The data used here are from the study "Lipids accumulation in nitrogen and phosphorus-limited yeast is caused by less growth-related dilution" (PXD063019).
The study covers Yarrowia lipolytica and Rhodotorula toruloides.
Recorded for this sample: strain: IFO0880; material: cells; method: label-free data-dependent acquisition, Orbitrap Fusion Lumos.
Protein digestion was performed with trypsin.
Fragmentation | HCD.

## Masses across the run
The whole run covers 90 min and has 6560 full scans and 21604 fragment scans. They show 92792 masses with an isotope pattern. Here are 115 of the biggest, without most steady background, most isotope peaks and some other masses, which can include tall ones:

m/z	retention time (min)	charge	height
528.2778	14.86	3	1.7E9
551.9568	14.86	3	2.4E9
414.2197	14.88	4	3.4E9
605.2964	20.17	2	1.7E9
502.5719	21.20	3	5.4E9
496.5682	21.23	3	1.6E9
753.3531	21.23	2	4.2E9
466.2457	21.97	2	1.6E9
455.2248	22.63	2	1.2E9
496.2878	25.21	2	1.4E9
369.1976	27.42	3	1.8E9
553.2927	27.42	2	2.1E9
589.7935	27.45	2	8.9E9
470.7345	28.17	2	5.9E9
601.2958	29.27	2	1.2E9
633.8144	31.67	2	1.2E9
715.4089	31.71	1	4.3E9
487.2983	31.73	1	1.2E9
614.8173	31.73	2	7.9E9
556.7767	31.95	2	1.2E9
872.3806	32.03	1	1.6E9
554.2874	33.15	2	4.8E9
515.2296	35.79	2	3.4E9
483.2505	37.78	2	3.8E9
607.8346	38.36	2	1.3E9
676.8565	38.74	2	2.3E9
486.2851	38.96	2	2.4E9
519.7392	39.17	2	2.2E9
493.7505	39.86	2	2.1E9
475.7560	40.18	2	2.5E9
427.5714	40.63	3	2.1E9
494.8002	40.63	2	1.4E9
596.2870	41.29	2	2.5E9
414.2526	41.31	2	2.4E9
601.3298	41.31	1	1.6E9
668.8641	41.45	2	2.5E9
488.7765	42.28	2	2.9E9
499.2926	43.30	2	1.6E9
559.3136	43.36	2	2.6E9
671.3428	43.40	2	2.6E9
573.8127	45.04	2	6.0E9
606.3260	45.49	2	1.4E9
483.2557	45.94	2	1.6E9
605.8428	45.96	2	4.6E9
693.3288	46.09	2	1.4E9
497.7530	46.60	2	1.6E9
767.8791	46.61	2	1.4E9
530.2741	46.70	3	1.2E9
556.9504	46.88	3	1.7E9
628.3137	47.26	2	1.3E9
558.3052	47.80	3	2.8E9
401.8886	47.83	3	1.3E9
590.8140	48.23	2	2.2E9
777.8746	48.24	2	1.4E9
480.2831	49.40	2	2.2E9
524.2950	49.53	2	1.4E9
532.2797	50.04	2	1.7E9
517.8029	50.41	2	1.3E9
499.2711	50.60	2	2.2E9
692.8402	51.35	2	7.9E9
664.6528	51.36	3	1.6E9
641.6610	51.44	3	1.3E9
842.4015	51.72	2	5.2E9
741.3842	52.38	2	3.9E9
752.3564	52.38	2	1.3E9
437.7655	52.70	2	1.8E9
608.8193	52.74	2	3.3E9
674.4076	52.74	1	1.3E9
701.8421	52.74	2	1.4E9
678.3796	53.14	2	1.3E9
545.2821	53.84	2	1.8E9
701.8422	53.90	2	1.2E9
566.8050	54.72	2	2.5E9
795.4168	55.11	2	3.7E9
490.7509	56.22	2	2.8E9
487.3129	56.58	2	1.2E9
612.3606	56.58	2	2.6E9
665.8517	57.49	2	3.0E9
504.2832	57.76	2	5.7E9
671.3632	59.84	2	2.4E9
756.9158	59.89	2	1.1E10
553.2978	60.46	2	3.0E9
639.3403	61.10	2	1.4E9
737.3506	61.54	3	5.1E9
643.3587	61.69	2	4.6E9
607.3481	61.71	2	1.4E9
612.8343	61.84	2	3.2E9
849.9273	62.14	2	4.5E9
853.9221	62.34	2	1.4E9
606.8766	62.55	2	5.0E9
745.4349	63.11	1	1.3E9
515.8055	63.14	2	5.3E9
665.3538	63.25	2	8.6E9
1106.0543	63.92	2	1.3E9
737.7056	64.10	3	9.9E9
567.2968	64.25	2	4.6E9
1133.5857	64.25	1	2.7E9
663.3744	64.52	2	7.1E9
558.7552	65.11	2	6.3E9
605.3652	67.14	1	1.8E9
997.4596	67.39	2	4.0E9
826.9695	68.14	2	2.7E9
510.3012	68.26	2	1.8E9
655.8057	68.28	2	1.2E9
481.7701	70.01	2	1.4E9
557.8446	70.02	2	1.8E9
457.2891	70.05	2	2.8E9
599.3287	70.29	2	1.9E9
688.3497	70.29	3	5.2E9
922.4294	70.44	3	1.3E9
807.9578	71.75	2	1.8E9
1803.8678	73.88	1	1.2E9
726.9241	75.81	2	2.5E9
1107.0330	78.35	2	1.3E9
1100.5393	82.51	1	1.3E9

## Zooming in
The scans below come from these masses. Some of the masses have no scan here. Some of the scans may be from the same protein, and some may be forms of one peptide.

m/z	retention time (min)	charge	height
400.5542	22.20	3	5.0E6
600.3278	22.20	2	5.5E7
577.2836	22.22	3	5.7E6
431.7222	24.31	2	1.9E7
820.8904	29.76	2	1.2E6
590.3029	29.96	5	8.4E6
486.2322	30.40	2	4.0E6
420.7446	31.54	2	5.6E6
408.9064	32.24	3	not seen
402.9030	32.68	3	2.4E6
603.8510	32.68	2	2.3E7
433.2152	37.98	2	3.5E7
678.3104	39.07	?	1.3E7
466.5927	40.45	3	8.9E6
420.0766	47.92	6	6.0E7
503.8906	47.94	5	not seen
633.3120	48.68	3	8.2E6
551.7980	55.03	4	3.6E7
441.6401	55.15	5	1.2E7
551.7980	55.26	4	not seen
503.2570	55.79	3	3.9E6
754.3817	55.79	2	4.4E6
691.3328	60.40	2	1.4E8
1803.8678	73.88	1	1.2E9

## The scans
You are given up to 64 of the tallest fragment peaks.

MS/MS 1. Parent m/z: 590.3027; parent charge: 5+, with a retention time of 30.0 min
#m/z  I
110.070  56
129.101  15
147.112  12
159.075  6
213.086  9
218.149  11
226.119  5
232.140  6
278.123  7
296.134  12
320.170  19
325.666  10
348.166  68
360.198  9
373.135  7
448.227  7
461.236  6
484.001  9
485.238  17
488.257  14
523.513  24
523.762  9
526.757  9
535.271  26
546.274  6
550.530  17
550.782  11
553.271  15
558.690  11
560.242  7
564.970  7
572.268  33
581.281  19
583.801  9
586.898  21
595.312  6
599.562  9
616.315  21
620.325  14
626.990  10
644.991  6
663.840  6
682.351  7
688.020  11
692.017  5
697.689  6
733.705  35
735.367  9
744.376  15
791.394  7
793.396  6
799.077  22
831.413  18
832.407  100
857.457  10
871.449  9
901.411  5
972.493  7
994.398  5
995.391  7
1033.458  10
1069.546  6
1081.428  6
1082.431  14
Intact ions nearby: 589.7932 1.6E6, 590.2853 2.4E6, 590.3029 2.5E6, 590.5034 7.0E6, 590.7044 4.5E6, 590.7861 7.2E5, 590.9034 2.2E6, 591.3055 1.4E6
Assigned peaks: 110.070 imm(H); 159.075 b2; 232.140 y2; 278.123 b3-H2O; 296.134 b3; 325.666 b7++; 360.198 y3; 485.238 internal DLQQ; 488.257 y4; 526.757 y9-NH3++; 535.271 y9++; 553.271 b6; 558.690 y25^5; 586.898 precursor-NH3^5; 616.315 y5; 626.990 b18+++; 688.020 y18+++; 697.689 b20+++; 733.705 y19+++; 744.376 y6; 799.077 y21+++; 857.457 y7; 871.449 b17++; 972.493 y8; 1069.546 y9
Top candidate: SAHSAVPVHEVVRPTSSHPDLQQQQGR - 0.99

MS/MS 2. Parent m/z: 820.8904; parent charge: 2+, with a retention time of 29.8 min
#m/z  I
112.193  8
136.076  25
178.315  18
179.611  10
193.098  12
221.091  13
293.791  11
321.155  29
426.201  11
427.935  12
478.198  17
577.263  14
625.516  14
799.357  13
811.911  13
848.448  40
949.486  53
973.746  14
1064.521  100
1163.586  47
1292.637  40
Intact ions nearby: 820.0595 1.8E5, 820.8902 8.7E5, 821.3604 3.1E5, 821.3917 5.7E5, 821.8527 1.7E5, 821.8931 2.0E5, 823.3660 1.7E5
Assigned peaks: 136.076 imm(Y); 193.098 internal GY-CO; 221.091 internal GY; 478.198 b5; 577.263 b6; 848.448 y9; 949.486 y10; 1064.521 y11; 1163.586 y12; 1292.637 y13
Top candidate: GAGYEVDTGTTQTAAAK - 0.90

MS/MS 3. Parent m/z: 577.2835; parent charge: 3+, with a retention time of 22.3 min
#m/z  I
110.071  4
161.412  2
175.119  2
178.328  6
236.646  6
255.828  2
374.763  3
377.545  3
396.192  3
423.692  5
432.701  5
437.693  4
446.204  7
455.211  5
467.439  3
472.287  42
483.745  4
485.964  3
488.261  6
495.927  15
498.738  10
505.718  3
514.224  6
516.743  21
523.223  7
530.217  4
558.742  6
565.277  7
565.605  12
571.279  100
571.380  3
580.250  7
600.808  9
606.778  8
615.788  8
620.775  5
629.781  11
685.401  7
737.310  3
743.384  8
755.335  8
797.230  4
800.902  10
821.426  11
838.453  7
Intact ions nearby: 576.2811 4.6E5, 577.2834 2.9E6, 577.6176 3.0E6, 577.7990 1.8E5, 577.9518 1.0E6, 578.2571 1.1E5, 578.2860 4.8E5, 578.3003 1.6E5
Assigned peaks: 110.071 imm(H); 175.119 y1; 236.646 y4++; 437.693 b7-H2O++; 472.287 y4; 488.261 y8++; 495.927 y12+++; 514.224 b8-H2O++; 523.223 b8++; 530.217 b4; 571.279 precursor-H2O+++; 580.250 b9++; 600.808 y10++; 620.775 b10-H2O++; 629.781 b10++; 685.401 y6; 737.310 b6-H2O; 743.384 y12++; 755.335 b6; 800.902 y13++; 821.426 y7-NH3; 838.453 y7
Top candidate: EDERPQHH[Oxidation]NVPLSR - 0.75

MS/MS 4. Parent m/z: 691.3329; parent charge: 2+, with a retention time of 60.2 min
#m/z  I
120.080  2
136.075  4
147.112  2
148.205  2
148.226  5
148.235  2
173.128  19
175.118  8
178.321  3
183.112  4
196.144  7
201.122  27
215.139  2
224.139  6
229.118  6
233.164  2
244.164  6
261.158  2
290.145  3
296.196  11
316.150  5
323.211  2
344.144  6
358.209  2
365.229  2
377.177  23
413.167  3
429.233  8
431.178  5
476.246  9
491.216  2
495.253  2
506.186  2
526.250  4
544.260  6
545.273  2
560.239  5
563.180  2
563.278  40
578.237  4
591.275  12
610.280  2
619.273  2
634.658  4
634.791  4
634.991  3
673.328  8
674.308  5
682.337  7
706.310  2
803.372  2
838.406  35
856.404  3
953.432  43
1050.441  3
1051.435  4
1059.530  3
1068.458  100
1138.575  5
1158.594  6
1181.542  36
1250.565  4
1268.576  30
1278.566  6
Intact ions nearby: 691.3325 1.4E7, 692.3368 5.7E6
Assigned peaks: 120.080 imm(F); 173.128 a2; 175.118 y1; 183.112 b2-H2O; 201.122 b2; 229.118 internal ID; 290.145 y2; 296.196 b3-H2O; 316.150 internal SID; 344.144 internal IDD; 377.177 y3; 429.233 b4; 431.178 internal SIDD; 476.246 y4; 491.216 internal IDDF; 506.186 internal DDFQ; 526.250 b5-H2O; 544.260 b5; 545.273 y5-H2O; 563.278 y5; 591.275 y10++; 634.791 y11++; 674.308 y6-NH3; 838.406 y7; 953.432 y8; 1050.441 y9-H2O; 1051.435 y9-NH3; 1068.458 y9; 1181.542 y10; 1250.565 y11-H2O; 1268.576 y11
Top candidate: LSIDDFQSVSDR - 0.99

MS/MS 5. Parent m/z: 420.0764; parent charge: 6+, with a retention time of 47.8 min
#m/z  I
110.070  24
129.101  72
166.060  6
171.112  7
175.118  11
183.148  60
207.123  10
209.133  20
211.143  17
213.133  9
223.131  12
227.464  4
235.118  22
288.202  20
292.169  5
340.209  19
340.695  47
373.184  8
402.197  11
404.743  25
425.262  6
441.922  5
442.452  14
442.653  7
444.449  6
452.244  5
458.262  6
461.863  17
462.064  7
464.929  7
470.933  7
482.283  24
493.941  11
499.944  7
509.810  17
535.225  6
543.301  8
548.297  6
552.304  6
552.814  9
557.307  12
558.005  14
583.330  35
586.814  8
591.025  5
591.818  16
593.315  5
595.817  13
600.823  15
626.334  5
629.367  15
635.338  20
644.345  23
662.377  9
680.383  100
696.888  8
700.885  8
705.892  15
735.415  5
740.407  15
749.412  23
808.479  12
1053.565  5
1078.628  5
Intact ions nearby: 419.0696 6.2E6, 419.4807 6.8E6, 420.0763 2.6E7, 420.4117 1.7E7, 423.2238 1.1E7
Assigned peaks: 110.070 imm(H); 175.118 y1; 183.148 a2; 207.123 internal PH-CO; 211.143 b2; 213.133 y3++; 223.131 b4++; 227.464 y6+++; 235.118 internal PH; 288.202 y2; 292.169 y5++; 340.209 y9+++; 340.695 y6++; 373.184 b7++; 404.743 y7++; 425.262 y3; 441.922 b12+++; 470.933 b13+++; 482.283 y4; 499.944 b14+++; 509.810 y9++; 535.225 internal PHGQD; 557.307 b10++; 558.005 y15+++; 583.330 y5; 591.025 y16+++; 629.367 y17+++; 662.377 b12++; 680.383 y6; 696.888 b13-H2O++; 705.892 b13++; 740.407 b14-H2O++; 749.412 b14++; 808.479 y7
Top candidate: PLPHGQDVIRPLSSPIKPTGHIR - 0.99

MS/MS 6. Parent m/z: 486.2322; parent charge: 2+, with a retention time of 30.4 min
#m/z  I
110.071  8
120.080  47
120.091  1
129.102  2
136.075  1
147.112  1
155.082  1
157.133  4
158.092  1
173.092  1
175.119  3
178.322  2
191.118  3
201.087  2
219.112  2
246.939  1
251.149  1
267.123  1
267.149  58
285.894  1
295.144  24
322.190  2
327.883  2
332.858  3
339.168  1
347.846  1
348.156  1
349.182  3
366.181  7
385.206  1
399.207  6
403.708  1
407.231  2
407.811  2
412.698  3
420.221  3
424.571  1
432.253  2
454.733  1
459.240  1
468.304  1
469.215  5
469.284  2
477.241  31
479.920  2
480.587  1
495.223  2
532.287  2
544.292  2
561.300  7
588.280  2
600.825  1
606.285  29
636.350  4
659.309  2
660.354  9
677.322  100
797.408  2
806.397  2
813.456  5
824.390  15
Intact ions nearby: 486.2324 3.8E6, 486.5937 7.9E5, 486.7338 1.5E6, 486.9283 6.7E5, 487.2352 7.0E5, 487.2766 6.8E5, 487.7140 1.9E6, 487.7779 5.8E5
Assigned peaks: 120.080 imm(F); 158.092 y1-NH3; 173.092 internal AE-CO; 175.119 y1; 191.118 internal FA-CO; 201.087 internal AE; 219.112 internal FA; 267.149 a2; 295.144 b2; 339.168 y7++; 348.156 internal FAE; 349.182 y3; 366.181 b3; 412.698 y8++; 420.221 y4; 477.241 y5; 495.223 b4; 588.280 y6-H2O; 606.285 y6; 659.309 y7-H2O; 677.322 y7; 824.390 y8
Top candidate: FFAEGASSR - 0.99

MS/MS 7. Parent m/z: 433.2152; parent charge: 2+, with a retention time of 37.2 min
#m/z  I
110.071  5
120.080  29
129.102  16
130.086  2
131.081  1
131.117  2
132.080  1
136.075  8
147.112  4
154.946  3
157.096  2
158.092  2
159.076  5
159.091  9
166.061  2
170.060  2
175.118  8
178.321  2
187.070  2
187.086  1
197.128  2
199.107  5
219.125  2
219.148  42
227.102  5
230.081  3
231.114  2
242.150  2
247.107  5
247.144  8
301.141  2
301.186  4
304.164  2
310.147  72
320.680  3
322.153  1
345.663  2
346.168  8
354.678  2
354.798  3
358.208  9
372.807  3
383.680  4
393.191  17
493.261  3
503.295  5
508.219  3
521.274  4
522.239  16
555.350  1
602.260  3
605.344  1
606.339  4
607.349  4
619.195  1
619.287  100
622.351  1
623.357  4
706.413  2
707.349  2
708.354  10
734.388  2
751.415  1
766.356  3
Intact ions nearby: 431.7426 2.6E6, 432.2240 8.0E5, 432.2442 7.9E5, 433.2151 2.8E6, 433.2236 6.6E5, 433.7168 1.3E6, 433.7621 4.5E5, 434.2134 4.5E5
Assigned peaks: 120.080 imm(F); 158.092 y1-NH3; 175.118 y1; 199.107 internal PE-CO; 219.148 a2; 227.102 internal PE; 247.144 b2; 301.141 y5-H2O++; 310.147 y5++; 383.680 y6++; 393.191 y3; 522.239 y4; 602.260 y5-NH3; 619.287 y5; 766.356 y6
Top candidate: VFPESMR - 0.95

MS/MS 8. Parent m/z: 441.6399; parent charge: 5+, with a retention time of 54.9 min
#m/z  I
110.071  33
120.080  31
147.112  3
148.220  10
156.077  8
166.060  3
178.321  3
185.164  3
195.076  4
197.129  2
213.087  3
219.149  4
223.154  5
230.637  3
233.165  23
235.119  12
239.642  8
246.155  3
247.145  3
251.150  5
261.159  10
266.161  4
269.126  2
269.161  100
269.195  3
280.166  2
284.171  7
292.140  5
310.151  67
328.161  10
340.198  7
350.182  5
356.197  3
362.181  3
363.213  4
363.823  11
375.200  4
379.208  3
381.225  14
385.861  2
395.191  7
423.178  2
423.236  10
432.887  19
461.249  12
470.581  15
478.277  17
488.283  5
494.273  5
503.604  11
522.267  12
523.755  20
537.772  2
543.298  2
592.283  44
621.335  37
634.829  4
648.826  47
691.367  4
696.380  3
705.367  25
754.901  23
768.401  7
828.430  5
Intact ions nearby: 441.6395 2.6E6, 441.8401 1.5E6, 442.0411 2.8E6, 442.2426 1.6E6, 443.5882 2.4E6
Assigned peaks: 110.071 imm(H); 120.080 imm(F); 147.112 y1; 219.149 internal VF-CO; 223.154 internal HL-CO; 235.119 internal PH; 239.642 y4++; 247.145 internal VF; 251.150 internal HL; 266.161 y2-H2O; 284.171 y2; 363.213 y3-H2O; 381.225 y3; 395.191 b10+++; 432.887 b11+++; 461.249 y4-NH3; 470.581 b12+++; 478.277 y4; 503.604 b13+++; 523.755 b9++; 592.283 b10++; 648.826 b11++; 696.380 y6; 705.367 b12++; 754.901 b13++; 828.430 b14++
Top candidate: LRDEGGRFDHLIVFAPPHK - 0.99

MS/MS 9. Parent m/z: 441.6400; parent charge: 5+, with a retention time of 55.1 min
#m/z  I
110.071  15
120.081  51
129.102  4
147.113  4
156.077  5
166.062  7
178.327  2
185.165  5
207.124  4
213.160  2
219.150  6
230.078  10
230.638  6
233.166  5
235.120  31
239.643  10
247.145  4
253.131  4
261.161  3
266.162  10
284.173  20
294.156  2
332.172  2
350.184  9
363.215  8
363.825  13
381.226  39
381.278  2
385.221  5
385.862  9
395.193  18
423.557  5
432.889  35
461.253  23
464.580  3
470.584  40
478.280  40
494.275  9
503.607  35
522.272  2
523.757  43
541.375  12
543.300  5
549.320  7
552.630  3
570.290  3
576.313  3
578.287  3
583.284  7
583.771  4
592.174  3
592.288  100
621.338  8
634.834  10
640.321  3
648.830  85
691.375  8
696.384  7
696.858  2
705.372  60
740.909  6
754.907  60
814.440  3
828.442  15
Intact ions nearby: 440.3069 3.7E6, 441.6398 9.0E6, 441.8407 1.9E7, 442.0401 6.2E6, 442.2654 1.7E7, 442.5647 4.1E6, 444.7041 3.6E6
The same precursor as scan 8 and at about the same time. Recurring here: that scan's b13+++, b14++, y1, y2, y3, y4, y4++ and y6.
Assigned peaks: 110.071 imm(H); 120.081 imm(F); 129.102 y1-H2O; 147.113 y1; 185.165 internal IV-CO; 207.124 internal PH-CO; 213.160 internal IV; 219.150 internal VF-CO; 235.120 internal PH; 239.643 y4++; 247.145 internal VF; 266.162 y2-H2O; 284.173 y2; 332.172 internal PPH; 363.215 y3-H2O; 381.226 y3; 385.221 b3; 395.193 b10+++; 432.889 b11+++; 461.253 y4-NH3; 470.584 b12+++; 478.280 y4; 503.607 b13+++; 523.757 b9++; 549.320 y5; 552.630 b14+++; 576.313 b15+++; 583.284 b10-H2O++; 583.771 b10-NH3++; 592.288 b10++; 640.321 b11-NH3++; 648.830 b11++; 696.384 y6; 696.858 b12-NH3++; 705.372 b12++; 754.907 b13++; 828.442 b14++
Top candidate: LRDEGGRFDHLIVFAPPHK - 0.99

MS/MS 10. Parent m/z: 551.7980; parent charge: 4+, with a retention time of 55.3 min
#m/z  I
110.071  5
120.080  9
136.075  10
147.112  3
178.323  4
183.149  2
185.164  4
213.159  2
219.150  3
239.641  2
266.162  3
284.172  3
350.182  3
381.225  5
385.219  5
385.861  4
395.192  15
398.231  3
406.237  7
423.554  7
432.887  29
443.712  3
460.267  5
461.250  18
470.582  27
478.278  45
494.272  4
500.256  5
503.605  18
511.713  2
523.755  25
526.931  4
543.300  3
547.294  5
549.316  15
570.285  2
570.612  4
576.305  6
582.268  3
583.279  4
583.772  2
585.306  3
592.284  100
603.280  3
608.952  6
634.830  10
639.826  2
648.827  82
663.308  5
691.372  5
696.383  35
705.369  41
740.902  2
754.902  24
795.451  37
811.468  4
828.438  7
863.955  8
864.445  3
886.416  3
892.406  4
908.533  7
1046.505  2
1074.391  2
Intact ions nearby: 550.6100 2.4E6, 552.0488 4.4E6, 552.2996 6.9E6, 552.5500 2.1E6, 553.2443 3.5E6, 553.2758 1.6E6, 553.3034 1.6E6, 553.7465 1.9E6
The same neutral mass as scan 8, at another charge and at about the same time. Recurring here: scan 8's b13+++, b14++, y1, y2, y3, y4, y4++ and y6.
Assigned peaks: 110.071 imm(H); 120.080 imm(F); 147.112 y1; 185.164 internal IV-CO; 213.159 internal IV; 239.641 y4++; 266.162 y2-H2O; 284.172 y2; 381.225 y3; 385.219 b3; 395.192 b10+++; 398.231 y7++; 432.887 b11+++; 460.267 y4-H2O; 461.250 y4-NH3; 470.582 b12+++; 478.278 y4; 503.605 b13+++; 523.755 b9++; 547.294 precursor-H2O++++; 549.316 y5; 576.305 b15+++; 583.279 b10-H2O++; 583.772 b10-NH3++; 592.284 b10++; 639.826 b11-H2O++; 648.827 b11++; 696.383 y6; 705.369 b12++; 754.902 b13++; 795.451 y7; 828.438 b14++; 863.955 b15++; 908.533 y8; 1046.505 b9
Top candidate: LRDEGGRFDHLIVFAPPHK - 0.99

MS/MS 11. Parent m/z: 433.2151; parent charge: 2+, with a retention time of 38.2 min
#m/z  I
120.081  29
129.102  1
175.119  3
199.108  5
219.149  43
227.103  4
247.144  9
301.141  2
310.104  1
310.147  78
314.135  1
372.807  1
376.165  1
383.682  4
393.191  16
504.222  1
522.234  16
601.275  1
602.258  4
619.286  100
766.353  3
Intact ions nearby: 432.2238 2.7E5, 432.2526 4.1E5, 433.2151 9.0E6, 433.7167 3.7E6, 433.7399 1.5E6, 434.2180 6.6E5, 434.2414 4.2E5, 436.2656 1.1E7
Same precursor as scan 7. Recurring here: that scan's b2, y1, y3, y4, y5, y5++, y6 and y6++.
Assigned peaks: 120.081 imm(F); 175.119 y1; 199.108 internal PE-CO; 219.149 a2; 227.103 internal PE; 247.144 b2; 301.141 y5-H2O++; 310.147 y5++; 314.135 internal PES; 376.165 y3-NH3; 383.682 y6++; 393.191 y3; 504.222 y4-H2O; 522.234 y4; 601.275 y5-H2O; 602.258 y5-NH3; 619.286 y5; 766.353 y6
Top candidate: VFPESMR - 0.99

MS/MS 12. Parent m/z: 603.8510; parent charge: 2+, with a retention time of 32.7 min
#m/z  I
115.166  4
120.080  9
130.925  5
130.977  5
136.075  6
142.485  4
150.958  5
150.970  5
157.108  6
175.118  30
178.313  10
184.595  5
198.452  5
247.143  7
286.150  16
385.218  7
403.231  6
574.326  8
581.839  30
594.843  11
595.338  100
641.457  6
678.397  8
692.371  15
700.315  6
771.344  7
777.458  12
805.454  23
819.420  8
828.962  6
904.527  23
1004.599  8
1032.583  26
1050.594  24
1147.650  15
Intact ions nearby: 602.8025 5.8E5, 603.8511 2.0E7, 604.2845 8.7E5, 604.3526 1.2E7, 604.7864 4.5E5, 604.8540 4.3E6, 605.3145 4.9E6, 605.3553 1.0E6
Assigned peaks: 136.075 imm(Y); 157.108 y1-H2O; 175.118 y1; 286.150 y2-NH3; 385.218 y3-NH3; 403.231 b7++; 594.843 precursor-H2O++; 595.338 precursor-NH3++; 678.397 y5; 692.371 b6; 777.458 y6; 805.454 b7; 904.527 b8; 1032.583 b9; 1050.594 y9
Top candidate: RATTVYLVQR - 0.99

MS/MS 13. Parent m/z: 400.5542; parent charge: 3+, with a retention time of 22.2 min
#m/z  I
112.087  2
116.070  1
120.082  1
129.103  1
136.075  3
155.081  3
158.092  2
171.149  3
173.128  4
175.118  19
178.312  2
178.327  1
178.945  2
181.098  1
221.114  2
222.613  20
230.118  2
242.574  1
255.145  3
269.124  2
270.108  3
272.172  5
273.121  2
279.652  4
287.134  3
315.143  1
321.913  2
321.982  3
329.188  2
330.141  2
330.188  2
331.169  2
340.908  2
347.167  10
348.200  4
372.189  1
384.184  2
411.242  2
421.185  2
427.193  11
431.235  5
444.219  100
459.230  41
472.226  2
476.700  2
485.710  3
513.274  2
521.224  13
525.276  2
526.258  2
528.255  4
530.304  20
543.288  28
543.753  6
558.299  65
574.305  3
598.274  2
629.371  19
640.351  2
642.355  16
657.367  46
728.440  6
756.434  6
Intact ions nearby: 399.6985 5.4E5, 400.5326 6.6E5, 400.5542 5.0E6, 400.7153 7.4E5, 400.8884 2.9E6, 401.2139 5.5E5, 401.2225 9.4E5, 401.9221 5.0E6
Assigned peaks: 112.087 imm(R-NH3); 155.081 internal PG; 158.092 y1-NH3; 175.118 y1; 221.114 b4-H2O++; 222.613 y4++; 230.118 b4++; 270.108 internal PGD; 273.121 y2-NH3; 279.652 b5++; 329.188 b6++; 330.141 y3-NH3; 331.169 b3; 347.167 y3; 427.193 y4-NH3; 431.235 a4; 444.219 y4; 459.230 b4; 513.274 b10++; 525.276 y5-H2O; 526.258 y5-NH3; 530.304 a5; 543.288 y5; 558.299 b5; 629.371 a6; 642.355 y6; 657.367 b6; 728.440 a7; 756.434 b7
Top candidate: RSSQVVVPGDR - 0.99

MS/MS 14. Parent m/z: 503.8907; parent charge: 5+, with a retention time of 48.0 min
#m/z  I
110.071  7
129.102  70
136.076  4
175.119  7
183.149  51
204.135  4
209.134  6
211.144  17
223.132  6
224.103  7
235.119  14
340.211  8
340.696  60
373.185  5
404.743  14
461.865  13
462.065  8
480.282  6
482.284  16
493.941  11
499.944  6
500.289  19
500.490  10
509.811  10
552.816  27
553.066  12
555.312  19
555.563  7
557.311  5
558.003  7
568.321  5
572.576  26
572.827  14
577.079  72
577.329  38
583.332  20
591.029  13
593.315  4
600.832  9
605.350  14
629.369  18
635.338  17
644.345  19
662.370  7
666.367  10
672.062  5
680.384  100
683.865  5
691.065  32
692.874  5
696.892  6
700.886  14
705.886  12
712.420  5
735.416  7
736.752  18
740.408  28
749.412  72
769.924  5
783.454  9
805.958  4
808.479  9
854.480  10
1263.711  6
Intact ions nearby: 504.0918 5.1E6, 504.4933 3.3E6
Same neutral mass as scan 5, in a different charge state and at about the same time. The peaks in common include that scan's y6++, y7, y7++, y9++, y9+++, y15+++, y16+++ and y17+++.
Assigned peaks: 110.071 imm(H); 175.119 y1; 183.149 a2; 211.144 b2; 223.132 b4++; 235.119 internal PH; 340.211 y9+++; 340.696 y6++; 373.185 b7++; 404.743 y7++; 461.865 y21^5; 462.065 y21^5 13C; 482.284 y4; 499.944 b14+++; 500.289 precursor-H2O^5; 500.490 precursor-NH3^5; 509.811 y9++; 557.311 b10++; 558.003 y15+++; 583.332 y5; 591.029 y16+++; 629.369 y17+++; 672.062 y18+++; 680.384 y6; 691.065 y19+++; 696.892 b13-H2O++; 736.752 y20+++; 740.408 b14-H2O++; 749.412 b14++; 808.479 y7; 854.480 b16++
Top candidate: PLPHGQDVIRPLSSPIKPTGHIR - 0.99

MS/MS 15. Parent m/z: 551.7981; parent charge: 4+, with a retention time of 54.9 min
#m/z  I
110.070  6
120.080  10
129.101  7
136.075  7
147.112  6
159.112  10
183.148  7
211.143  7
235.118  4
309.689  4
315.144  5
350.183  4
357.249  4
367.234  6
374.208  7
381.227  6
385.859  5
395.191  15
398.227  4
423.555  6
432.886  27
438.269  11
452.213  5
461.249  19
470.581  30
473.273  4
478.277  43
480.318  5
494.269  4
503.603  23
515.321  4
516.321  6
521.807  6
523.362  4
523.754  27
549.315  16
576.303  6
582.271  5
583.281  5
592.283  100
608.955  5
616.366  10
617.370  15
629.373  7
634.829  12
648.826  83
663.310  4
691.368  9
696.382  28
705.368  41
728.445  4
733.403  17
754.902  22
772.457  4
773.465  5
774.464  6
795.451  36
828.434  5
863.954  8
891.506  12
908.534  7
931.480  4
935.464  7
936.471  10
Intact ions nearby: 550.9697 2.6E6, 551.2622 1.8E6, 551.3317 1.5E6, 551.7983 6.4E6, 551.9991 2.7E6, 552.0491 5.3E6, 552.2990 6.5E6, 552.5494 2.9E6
The same neutral mass as scan 8, at another charge and at about the same time. Recurring here: scan 8's b12+++, b13++, b13+++, b14++, y1, y3, y4 and y6.
Assigned peaks: 110.070 imm(H); 120.080 imm(F); 129.101 y1-H2O; 147.112 y1; 235.118 internal PH; 381.227 y3; 395.191 b10+++; 398.227 y7++; 432.886 b11+++; 461.249 y4-NH3; 470.581 b12+++; 478.277 y4; 503.603 b13+++; 523.754 b9++; 549.315 y5; 576.303 b15+++; 583.281 b10-H2O++; 592.283 b10++; 648.826 b11++; 696.382 y6; 705.368 b12++; 754.902 b13++; 795.451 y7; 828.434 b14++; 863.954 b15++; 891.506 y8-NH3; 908.534 y8; 931.480 b8
Top candidate: LRDEGGRFDHLIVFAPPHK - 0.99

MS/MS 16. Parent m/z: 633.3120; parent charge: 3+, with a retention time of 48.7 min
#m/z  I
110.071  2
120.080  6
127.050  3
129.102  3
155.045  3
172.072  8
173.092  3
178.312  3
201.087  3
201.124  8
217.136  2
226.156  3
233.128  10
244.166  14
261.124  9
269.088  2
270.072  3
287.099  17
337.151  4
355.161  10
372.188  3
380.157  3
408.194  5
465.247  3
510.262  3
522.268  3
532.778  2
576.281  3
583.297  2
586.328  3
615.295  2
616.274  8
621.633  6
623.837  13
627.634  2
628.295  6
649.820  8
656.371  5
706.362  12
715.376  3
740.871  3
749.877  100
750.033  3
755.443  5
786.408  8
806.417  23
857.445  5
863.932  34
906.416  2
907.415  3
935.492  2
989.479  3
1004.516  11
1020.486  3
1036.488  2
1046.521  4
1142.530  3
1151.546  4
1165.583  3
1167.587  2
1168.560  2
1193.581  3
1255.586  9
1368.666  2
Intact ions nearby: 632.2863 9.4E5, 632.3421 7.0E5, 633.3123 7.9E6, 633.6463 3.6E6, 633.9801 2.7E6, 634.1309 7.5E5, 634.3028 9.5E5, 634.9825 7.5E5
Assigned peaks: 110.071 imm(H); 120.080 imm(F); 129.102 y1-H2O; 155.045 b2-NH3; 172.072 b2; 201.124 internal IS; 226.156 y2-H2O; 244.166 y2; 269.088 b3-H2O; 270.072 b3-NH3; 287.099 b3; 510.262 y4; 627.634 precursor-NH3+++; 649.820 y10++; 706.362 y11++; 740.871 y12-H2O++; 749.877 y12++; 806.417 y13++; 863.932 y14++; 1142.530 y9
Top candidate: GNDISIRPQMFEHEPK - 0.99

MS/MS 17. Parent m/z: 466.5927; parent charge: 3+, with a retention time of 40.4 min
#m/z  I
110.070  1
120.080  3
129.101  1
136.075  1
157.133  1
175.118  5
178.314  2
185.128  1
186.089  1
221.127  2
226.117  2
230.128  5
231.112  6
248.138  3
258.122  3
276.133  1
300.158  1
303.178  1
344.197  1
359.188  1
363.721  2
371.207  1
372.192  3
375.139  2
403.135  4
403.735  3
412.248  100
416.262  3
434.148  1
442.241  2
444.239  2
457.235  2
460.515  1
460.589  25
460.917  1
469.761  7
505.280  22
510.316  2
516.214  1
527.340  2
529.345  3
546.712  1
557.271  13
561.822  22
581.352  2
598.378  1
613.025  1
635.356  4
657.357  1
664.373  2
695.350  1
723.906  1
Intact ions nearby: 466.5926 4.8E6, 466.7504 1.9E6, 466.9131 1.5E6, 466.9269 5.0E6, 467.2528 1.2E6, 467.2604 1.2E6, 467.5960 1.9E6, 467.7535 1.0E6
Assigned peaks: 120.080 imm(F); 157.133 internal LA-CO; 175.118 y1; 185.128 internal LA; 226.117 internal PQ; 248.138 a2; 258.122 b2-H2O; 276.133 b2; 363.721 y6++; 371.207 b3-H2O; 372.192 b3-NH3; 403.735 y7-NH3++; 412.248 y7++; 442.241 b4-H2O; 460.589 precursor-H2O+++; 460.917 precursor-NH3+++; 469.761 y8++; 505.280 y9++; 510.316 y4-NH3; 527.340 y4; 557.271 b5-H2O; 561.822 y10++; 581.352 y5-NH3; 598.378 y5; 635.356 y11++
Top candidate: QFLADPQAPVRR - 0.99

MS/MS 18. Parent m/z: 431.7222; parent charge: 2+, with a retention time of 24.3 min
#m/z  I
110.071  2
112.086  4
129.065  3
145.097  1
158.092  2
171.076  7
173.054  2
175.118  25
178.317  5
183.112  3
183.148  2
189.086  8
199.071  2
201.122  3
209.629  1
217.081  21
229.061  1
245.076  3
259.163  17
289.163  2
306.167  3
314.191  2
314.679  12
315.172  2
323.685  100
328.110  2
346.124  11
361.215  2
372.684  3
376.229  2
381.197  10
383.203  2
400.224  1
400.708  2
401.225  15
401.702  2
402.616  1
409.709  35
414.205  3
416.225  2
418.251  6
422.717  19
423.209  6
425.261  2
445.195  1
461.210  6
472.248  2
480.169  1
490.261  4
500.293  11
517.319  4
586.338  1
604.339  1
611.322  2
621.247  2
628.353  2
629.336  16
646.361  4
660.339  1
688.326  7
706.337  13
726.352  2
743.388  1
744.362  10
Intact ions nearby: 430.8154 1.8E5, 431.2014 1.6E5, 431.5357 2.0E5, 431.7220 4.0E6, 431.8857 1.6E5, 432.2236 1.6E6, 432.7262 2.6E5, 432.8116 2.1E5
Assigned peaks: 112.086 imm(R-NH3); 158.092 y1-NH3; 175.118 y1; 189.086 a2; 199.071 b2-H2O; 217.081 b2; 245.076 internal DE; 259.163 y4++; 314.191 y2-NH3; 314.679 y5-H2O++; 315.172 y5-NH3++; 323.685 y5++; 328.110 b3-H2O; 346.124 b3; 372.684 y6-NH3++; 381.197 y6++; 401.225 y3-NH3; 418.251 y3; 422.717 precursor-H2O++; 423.209 precursor-NH3++; 445.195 b4; 472.248 internal EVSR; 500.293 y4-NH3; 517.319 y4; 628.353 y5-H2O; 629.336 y5-NH3; 646.361 y5; 688.326 b6; 744.362 y6-NH3
Top candidate: TDEVSRR - 0.98

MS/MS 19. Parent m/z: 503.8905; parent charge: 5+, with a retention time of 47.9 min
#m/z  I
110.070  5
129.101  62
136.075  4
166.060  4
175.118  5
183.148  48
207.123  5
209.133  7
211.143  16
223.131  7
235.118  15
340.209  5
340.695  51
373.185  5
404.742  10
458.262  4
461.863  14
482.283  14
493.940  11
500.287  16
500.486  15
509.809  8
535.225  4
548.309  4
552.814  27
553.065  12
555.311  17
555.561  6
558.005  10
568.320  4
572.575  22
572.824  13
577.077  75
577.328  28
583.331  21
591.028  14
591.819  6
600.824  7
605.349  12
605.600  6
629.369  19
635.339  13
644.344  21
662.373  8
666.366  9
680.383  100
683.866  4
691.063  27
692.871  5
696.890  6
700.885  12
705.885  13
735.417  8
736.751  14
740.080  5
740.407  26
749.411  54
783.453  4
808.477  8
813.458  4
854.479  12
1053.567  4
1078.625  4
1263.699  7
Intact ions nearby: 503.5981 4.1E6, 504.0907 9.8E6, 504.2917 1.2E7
The same precursor as scan 14 and at about the same time. Recurring here: that scan's y9++, y9+++, y15+++, y16+++, y17+++, y19+++, y20+++ and y21^5.
Assigned peaks: 110.070 imm(H); 175.118 y1; 183.148 a2; 207.123 internal PH-CO; 211.143 b2; 223.131 b4++; 235.118 internal PH; 340.209 y9+++; 340.695 y6++; 373.185 b7++; 404.742 y7++; 461.863 y21^5; 482.283 y4; 500.287 precursor-H2O^5; 500.486 precursor-NH3^5; 509.809 y9++; 535.225 internal PHGQD; 548.309 b10-H2O++; 558.005 y15+++; 583.331 y5; 591.028 y16+++; 629.369 y17+++; 662.373 b12++; 680.383 y6; 691.063 y19+++; 696.890 b13-H2O++; 736.751 y20+++; 740.407 b14-H2O++; 749.411 b14++; 808.477 y7; 854.479 b16++
Top candidate: PLPHGQDVIRPLSSPIKPTGHIR - 0.99

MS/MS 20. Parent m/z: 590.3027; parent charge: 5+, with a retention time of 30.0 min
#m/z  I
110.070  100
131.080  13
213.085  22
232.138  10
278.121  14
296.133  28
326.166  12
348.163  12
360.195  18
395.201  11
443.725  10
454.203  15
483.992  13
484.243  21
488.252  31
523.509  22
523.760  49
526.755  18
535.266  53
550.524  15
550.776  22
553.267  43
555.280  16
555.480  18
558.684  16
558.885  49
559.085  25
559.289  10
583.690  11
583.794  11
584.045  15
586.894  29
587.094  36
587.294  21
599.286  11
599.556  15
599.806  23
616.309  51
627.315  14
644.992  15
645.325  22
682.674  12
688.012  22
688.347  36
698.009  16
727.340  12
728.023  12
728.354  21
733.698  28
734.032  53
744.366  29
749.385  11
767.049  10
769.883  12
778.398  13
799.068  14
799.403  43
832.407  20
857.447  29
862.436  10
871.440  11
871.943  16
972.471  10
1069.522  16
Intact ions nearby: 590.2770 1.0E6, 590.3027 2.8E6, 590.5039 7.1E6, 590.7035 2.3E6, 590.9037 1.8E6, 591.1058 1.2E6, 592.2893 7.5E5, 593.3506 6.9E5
Same precursor as scan 1 and at about the same time. Shared peaks include that scan's y7, y8, y9, y9++, y18+++, y19+++, y21+++ and y25^5.
Assigned peaks: 110.070 imm(H); 131.080 a2; 213.085 internal PD; 232.138 y2; 278.121 b3-H2O; 296.133 b3; 326.166 internal PDL; 360.195 y3; 395.201 internal HSAV; 443.725 b9++; 454.203 b5; 488.252 y4; 526.755 y9-NH3++; 535.266 y9++; 553.267 b6; 558.684 y25^5; 558.885 y25^5 13C; 559.085 y25^5 13C2; 559.289 y25^5 13C3; 586.894 precursor-NH3^5; 587.094 precursor-NH3^5 13C; 587.294 precursor-NH3^5 13C2; 599.286 y5-NH3; 616.309 y5; 644.992 y17+++; 645.325 y17+++ 13C; 688.012 y18+++; 688.347 y18+++ 13C; 727.340 y6-NH3; 733.698 y19+++; 734.032 y19+++ 13C; 744.366 y6; 749.385 b8; 799.068 y21+++; 857.447 y7; 862.436 b17-H2O++; 871.440 b17++; 871.943 b17++ 13C; 972.471 y8; 1069.522 y9
Top candidate: SAHSAVPVHEVVRPTSSHPDLQQQQGR - 0.99

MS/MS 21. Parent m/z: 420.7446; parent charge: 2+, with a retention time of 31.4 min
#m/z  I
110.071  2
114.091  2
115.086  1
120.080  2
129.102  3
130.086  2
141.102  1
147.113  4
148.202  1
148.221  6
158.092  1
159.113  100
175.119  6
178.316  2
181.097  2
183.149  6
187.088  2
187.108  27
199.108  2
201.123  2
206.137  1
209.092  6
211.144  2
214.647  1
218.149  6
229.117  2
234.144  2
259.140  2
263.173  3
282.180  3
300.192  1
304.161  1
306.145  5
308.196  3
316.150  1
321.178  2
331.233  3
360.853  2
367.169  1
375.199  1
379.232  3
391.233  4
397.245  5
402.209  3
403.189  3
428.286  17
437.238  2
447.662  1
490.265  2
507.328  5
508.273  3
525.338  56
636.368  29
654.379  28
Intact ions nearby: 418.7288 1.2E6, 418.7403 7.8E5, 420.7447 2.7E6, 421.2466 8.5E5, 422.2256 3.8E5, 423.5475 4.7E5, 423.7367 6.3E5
Assigned peaks: 129.102 y1-H2O; 130.086 y1-NH3; 147.113 y1; 159.113 a2; 183.149 internal PL-CO; 187.108 b2; 201.123 y2-NH3; 211.144 internal PL; 214.647 y4++; 218.149 y2; 229.117 internal VE; 263.173 y5++; 282.180 internal PLA; 308.196 internal PPL; 316.150 b3; 331.233 y3; 379.232 internal PPLA; 428.286 y4; 437.238 internal EPPL; 525.338 y5; 636.368 y6-H2O; 654.379 y6
Top candidate: SVEPPLAK - 0.99

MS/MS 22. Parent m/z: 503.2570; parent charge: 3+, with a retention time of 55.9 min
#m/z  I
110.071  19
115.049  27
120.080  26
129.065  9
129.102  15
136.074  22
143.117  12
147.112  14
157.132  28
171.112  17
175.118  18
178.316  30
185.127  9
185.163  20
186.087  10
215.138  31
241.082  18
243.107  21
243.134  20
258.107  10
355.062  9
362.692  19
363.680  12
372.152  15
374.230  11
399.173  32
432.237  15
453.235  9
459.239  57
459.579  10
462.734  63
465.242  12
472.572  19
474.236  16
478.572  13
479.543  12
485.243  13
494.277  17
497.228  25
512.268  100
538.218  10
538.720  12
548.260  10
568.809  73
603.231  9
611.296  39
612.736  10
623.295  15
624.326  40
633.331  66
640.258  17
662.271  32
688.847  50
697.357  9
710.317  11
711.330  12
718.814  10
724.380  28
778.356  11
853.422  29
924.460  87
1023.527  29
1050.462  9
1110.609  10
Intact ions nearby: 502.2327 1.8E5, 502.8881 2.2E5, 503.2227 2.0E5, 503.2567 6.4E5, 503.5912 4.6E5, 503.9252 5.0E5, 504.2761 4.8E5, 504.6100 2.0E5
Assigned peaks: 110.071 imm(H); 115.049 b2; 129.102 y1-H2O; 143.117 internal VA-CO; 147.112 y1; 171.112 internal VA; 186.087 internal GQ; 215.138 internal EI-CO; 243.107 b3; 243.134 internal EI; 258.107 internal QE; 362.692 y5++; 372.152 b4; 462.734 y7++; 465.242 y11+++; 474.236 y3; 512.268 y8++; 568.809 y9++; 611.296 y4; 624.326 y10-H2O++; 633.331 y10++; 688.847 y11-NH3++; 697.357 y11++; 724.380 y5; 853.422 y6; 924.460 y7; 1023.527 y8
Top candidate: GGQEIVAELHC[Nethylmaleimide]VK - 0.99

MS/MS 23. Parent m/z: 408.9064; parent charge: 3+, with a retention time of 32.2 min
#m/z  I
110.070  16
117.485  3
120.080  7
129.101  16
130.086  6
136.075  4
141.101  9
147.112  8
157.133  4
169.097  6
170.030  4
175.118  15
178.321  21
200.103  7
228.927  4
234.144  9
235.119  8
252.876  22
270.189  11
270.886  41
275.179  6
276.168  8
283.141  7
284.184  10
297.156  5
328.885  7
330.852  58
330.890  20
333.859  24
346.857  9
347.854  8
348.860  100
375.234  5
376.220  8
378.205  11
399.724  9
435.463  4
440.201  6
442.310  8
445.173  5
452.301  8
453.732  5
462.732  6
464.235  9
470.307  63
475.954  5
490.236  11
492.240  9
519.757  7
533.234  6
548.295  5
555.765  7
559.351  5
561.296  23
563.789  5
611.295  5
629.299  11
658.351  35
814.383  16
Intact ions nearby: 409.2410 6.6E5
Assigned peaks: 129.101 y1-H2O; 130.086 y1-NH3; 147.112 y1; 234.144 y2; 270.189 b2; 275.179 b5-H2O++; 283.141 internal PGQ; 284.184 b5++; 376.220 y4; 378.205 y8++; 442.310 a4; 452.301 b4-H2O; 470.307 b4; 561.296 y6; 658.351 y7
Top candidate: LRLSPPGQAASK - 0.99

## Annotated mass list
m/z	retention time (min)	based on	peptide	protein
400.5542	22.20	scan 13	RSSQVVVPGDR	DNA-directed RNA polymerases I and III subunit RPAC1 (A0A0K3CPU6)
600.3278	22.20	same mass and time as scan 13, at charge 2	RSSQVVVPGDR	DNA-directed RNA polymerases I and III subunit RPAC1 (A0A0K3CPU6)
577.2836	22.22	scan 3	EDERPQHH[Oxidation]NVPLSR (uncertain)	Protein HGH1 homolog (A0A0K3CE18), if the peptide is right
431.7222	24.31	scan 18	TDEVSRR	BY PROTMAP: gi|472582588|gb|EMS20266.1| translocation protein SEC63 [Rhodosporidium toruloides NP11] gi|647399092|emb|CDR43531.1| RHTO0S08e02718g1_1 [Rhodosporidium toruloides] (A0A0K3CEI6)
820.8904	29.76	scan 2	GAGYEVDTGTTQTAAAK	DNA-directed RNA polymerases I and III subunit RPAC1 (A0A0K3CPU6)
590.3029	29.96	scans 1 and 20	SAHSAVPVHEVVRPTSSHPDLQQQQGR	1-phosphatidylinositol-4-phosphate 5-kinase (A0A0K3CRE5)
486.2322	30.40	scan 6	FFAEGASSR	DNA-directed RNA polymerases I and III subunit RPAC1 (A0A0K3CPU6)
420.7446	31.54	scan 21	SVEPPLAK	Protein HGH1 homolog (A0A0K3CE18)
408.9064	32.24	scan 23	LRLSPPGQAASK	BY PROTMAP: gi|472582588|gb|EMS20266.1| translocation protein SEC63 [Rhodosporidium toruloides NP11] gi|647399092|emb|CDR43531.1| RHTO0S08e02718g1_1 [Rhodosporidium toruloides] (A0A0K3CEI6)
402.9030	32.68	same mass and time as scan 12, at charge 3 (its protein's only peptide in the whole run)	RATTVYLVQR	DIS3-like exonuclease 2 (A0A0K3CRX3) (rests on one peptide)
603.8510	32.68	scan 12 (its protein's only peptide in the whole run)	RATTVYLVQR	DIS3-like exonuclease 2 (A0A0K3CRX3) (rests on one peptide)
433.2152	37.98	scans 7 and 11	VFPESMR	BY PROTMAP: gi|472587268|gb|EMS24767.1| Yst0336-like domain protein [Rhodosporidium toruloides NP11] gi|647401195|emb|CDR47277.1| RHTO0S14e01398g1_1 [Rhodosporidium toruloides] (A0A0K3CA46)
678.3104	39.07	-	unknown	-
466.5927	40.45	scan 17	QFLADPQAPVRR	Protein HGH1 homolog (A0A0K3CE18)
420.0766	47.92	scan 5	PLPHGQDVIRPLSSPIKPTGHIR	dihydroxy-acid dehydratase (A0A0K3CMD9)
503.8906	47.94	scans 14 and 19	PLPHGQDVIRPLSSPIKPTGHIR	dihydroxy-acid dehydratase (A0A0K3CMD9)
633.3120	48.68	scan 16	GNDISIRPQMFEHEPK	1-phosphatidylinositol-4-phosphate 5-kinase (A0A0K3CRE5)
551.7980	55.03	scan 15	LRDEGGRFDHLIVFAPPHK	DNA-directed RNA polymerases I and III subunit RPAC1 (A0A0K3CPU6)
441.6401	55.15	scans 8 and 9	LRDEGGRFDHLIVFAPPHK	DNA-directed RNA polymerases I and III subunit RPAC1 (A0A0K3CPU6)
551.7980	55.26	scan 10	LRDEGGRFDHLIVFAPPHK	DNA-directed RNA polymerases I and III subunit RPAC1 (A0A0K3CPU6)
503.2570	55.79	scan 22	GGQEIVAELHC[Nethylmaleimide]VK	DNA-directed RNA polymerases I and III subunit RPAC1 (A0A0K3CPU6)
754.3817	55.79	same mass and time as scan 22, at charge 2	GGQEIVAELHC[Nethylmaleimide]VK	DNA-directed RNA polymerases I and III subunit RPAC1 (A0A0K3CPU6)
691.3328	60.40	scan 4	LSIDDFQSVSDR	dihydroxy-acid dehydratase (A0A0K3CMD9)
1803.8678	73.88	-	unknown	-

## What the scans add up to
- Scans 1, 16 and 20: 2 peptides of 1-phosphatidylinositol-4-phosphate 5-kinase (FGENESH: predicted gene_18.95, A0A0K3CRE5). These scans cover residues 248-274 and 974-989 of its 1033 residues.
- Scans 2, 6, 8, 9, 10, 13, 15 and 22: 5 peptides of DNA-directed RNA polymerases I and III subunit RPAC1 (FGENESH: predicted gene_13.171, A0A0K3CPU6). These scans cover residues 241-253, 436-471, 635-643 and 667-677 of its 797 residues.
- Scans 4, 5, 14 and 19: 2 peptides of dihydroxy-acid dehydratase (FGENESH: predicted gene_10.338, A0A0K3CMD9). These scans cover residues 311-322 and 380-402 of its 582 residues.
- Scans 17 and 21: 2 peptides of Protein HGH1 homolog (FGENESH: predicted gene_2.451, A0A0K3CE18). These scans cover residues 14-25 and 206-213 of its 447 residues. Scan 3 may belong here too.
- Scans 18 and 23: 2 peptides of BY PROTMAP: gi|472582588|gb|EMS20266.1| translocation protein SEC63 [Rhodosporidium toruloides NP11] gi|647399092|emb|CDR43531.1| RHTO0S08e02718g1_1 [Rhodosporidium toruloides] (FGENESH: predicted gene_5.366, A0A0K3CEI6). These scans cover residues 158-164 and 465-476 of its 667 residues.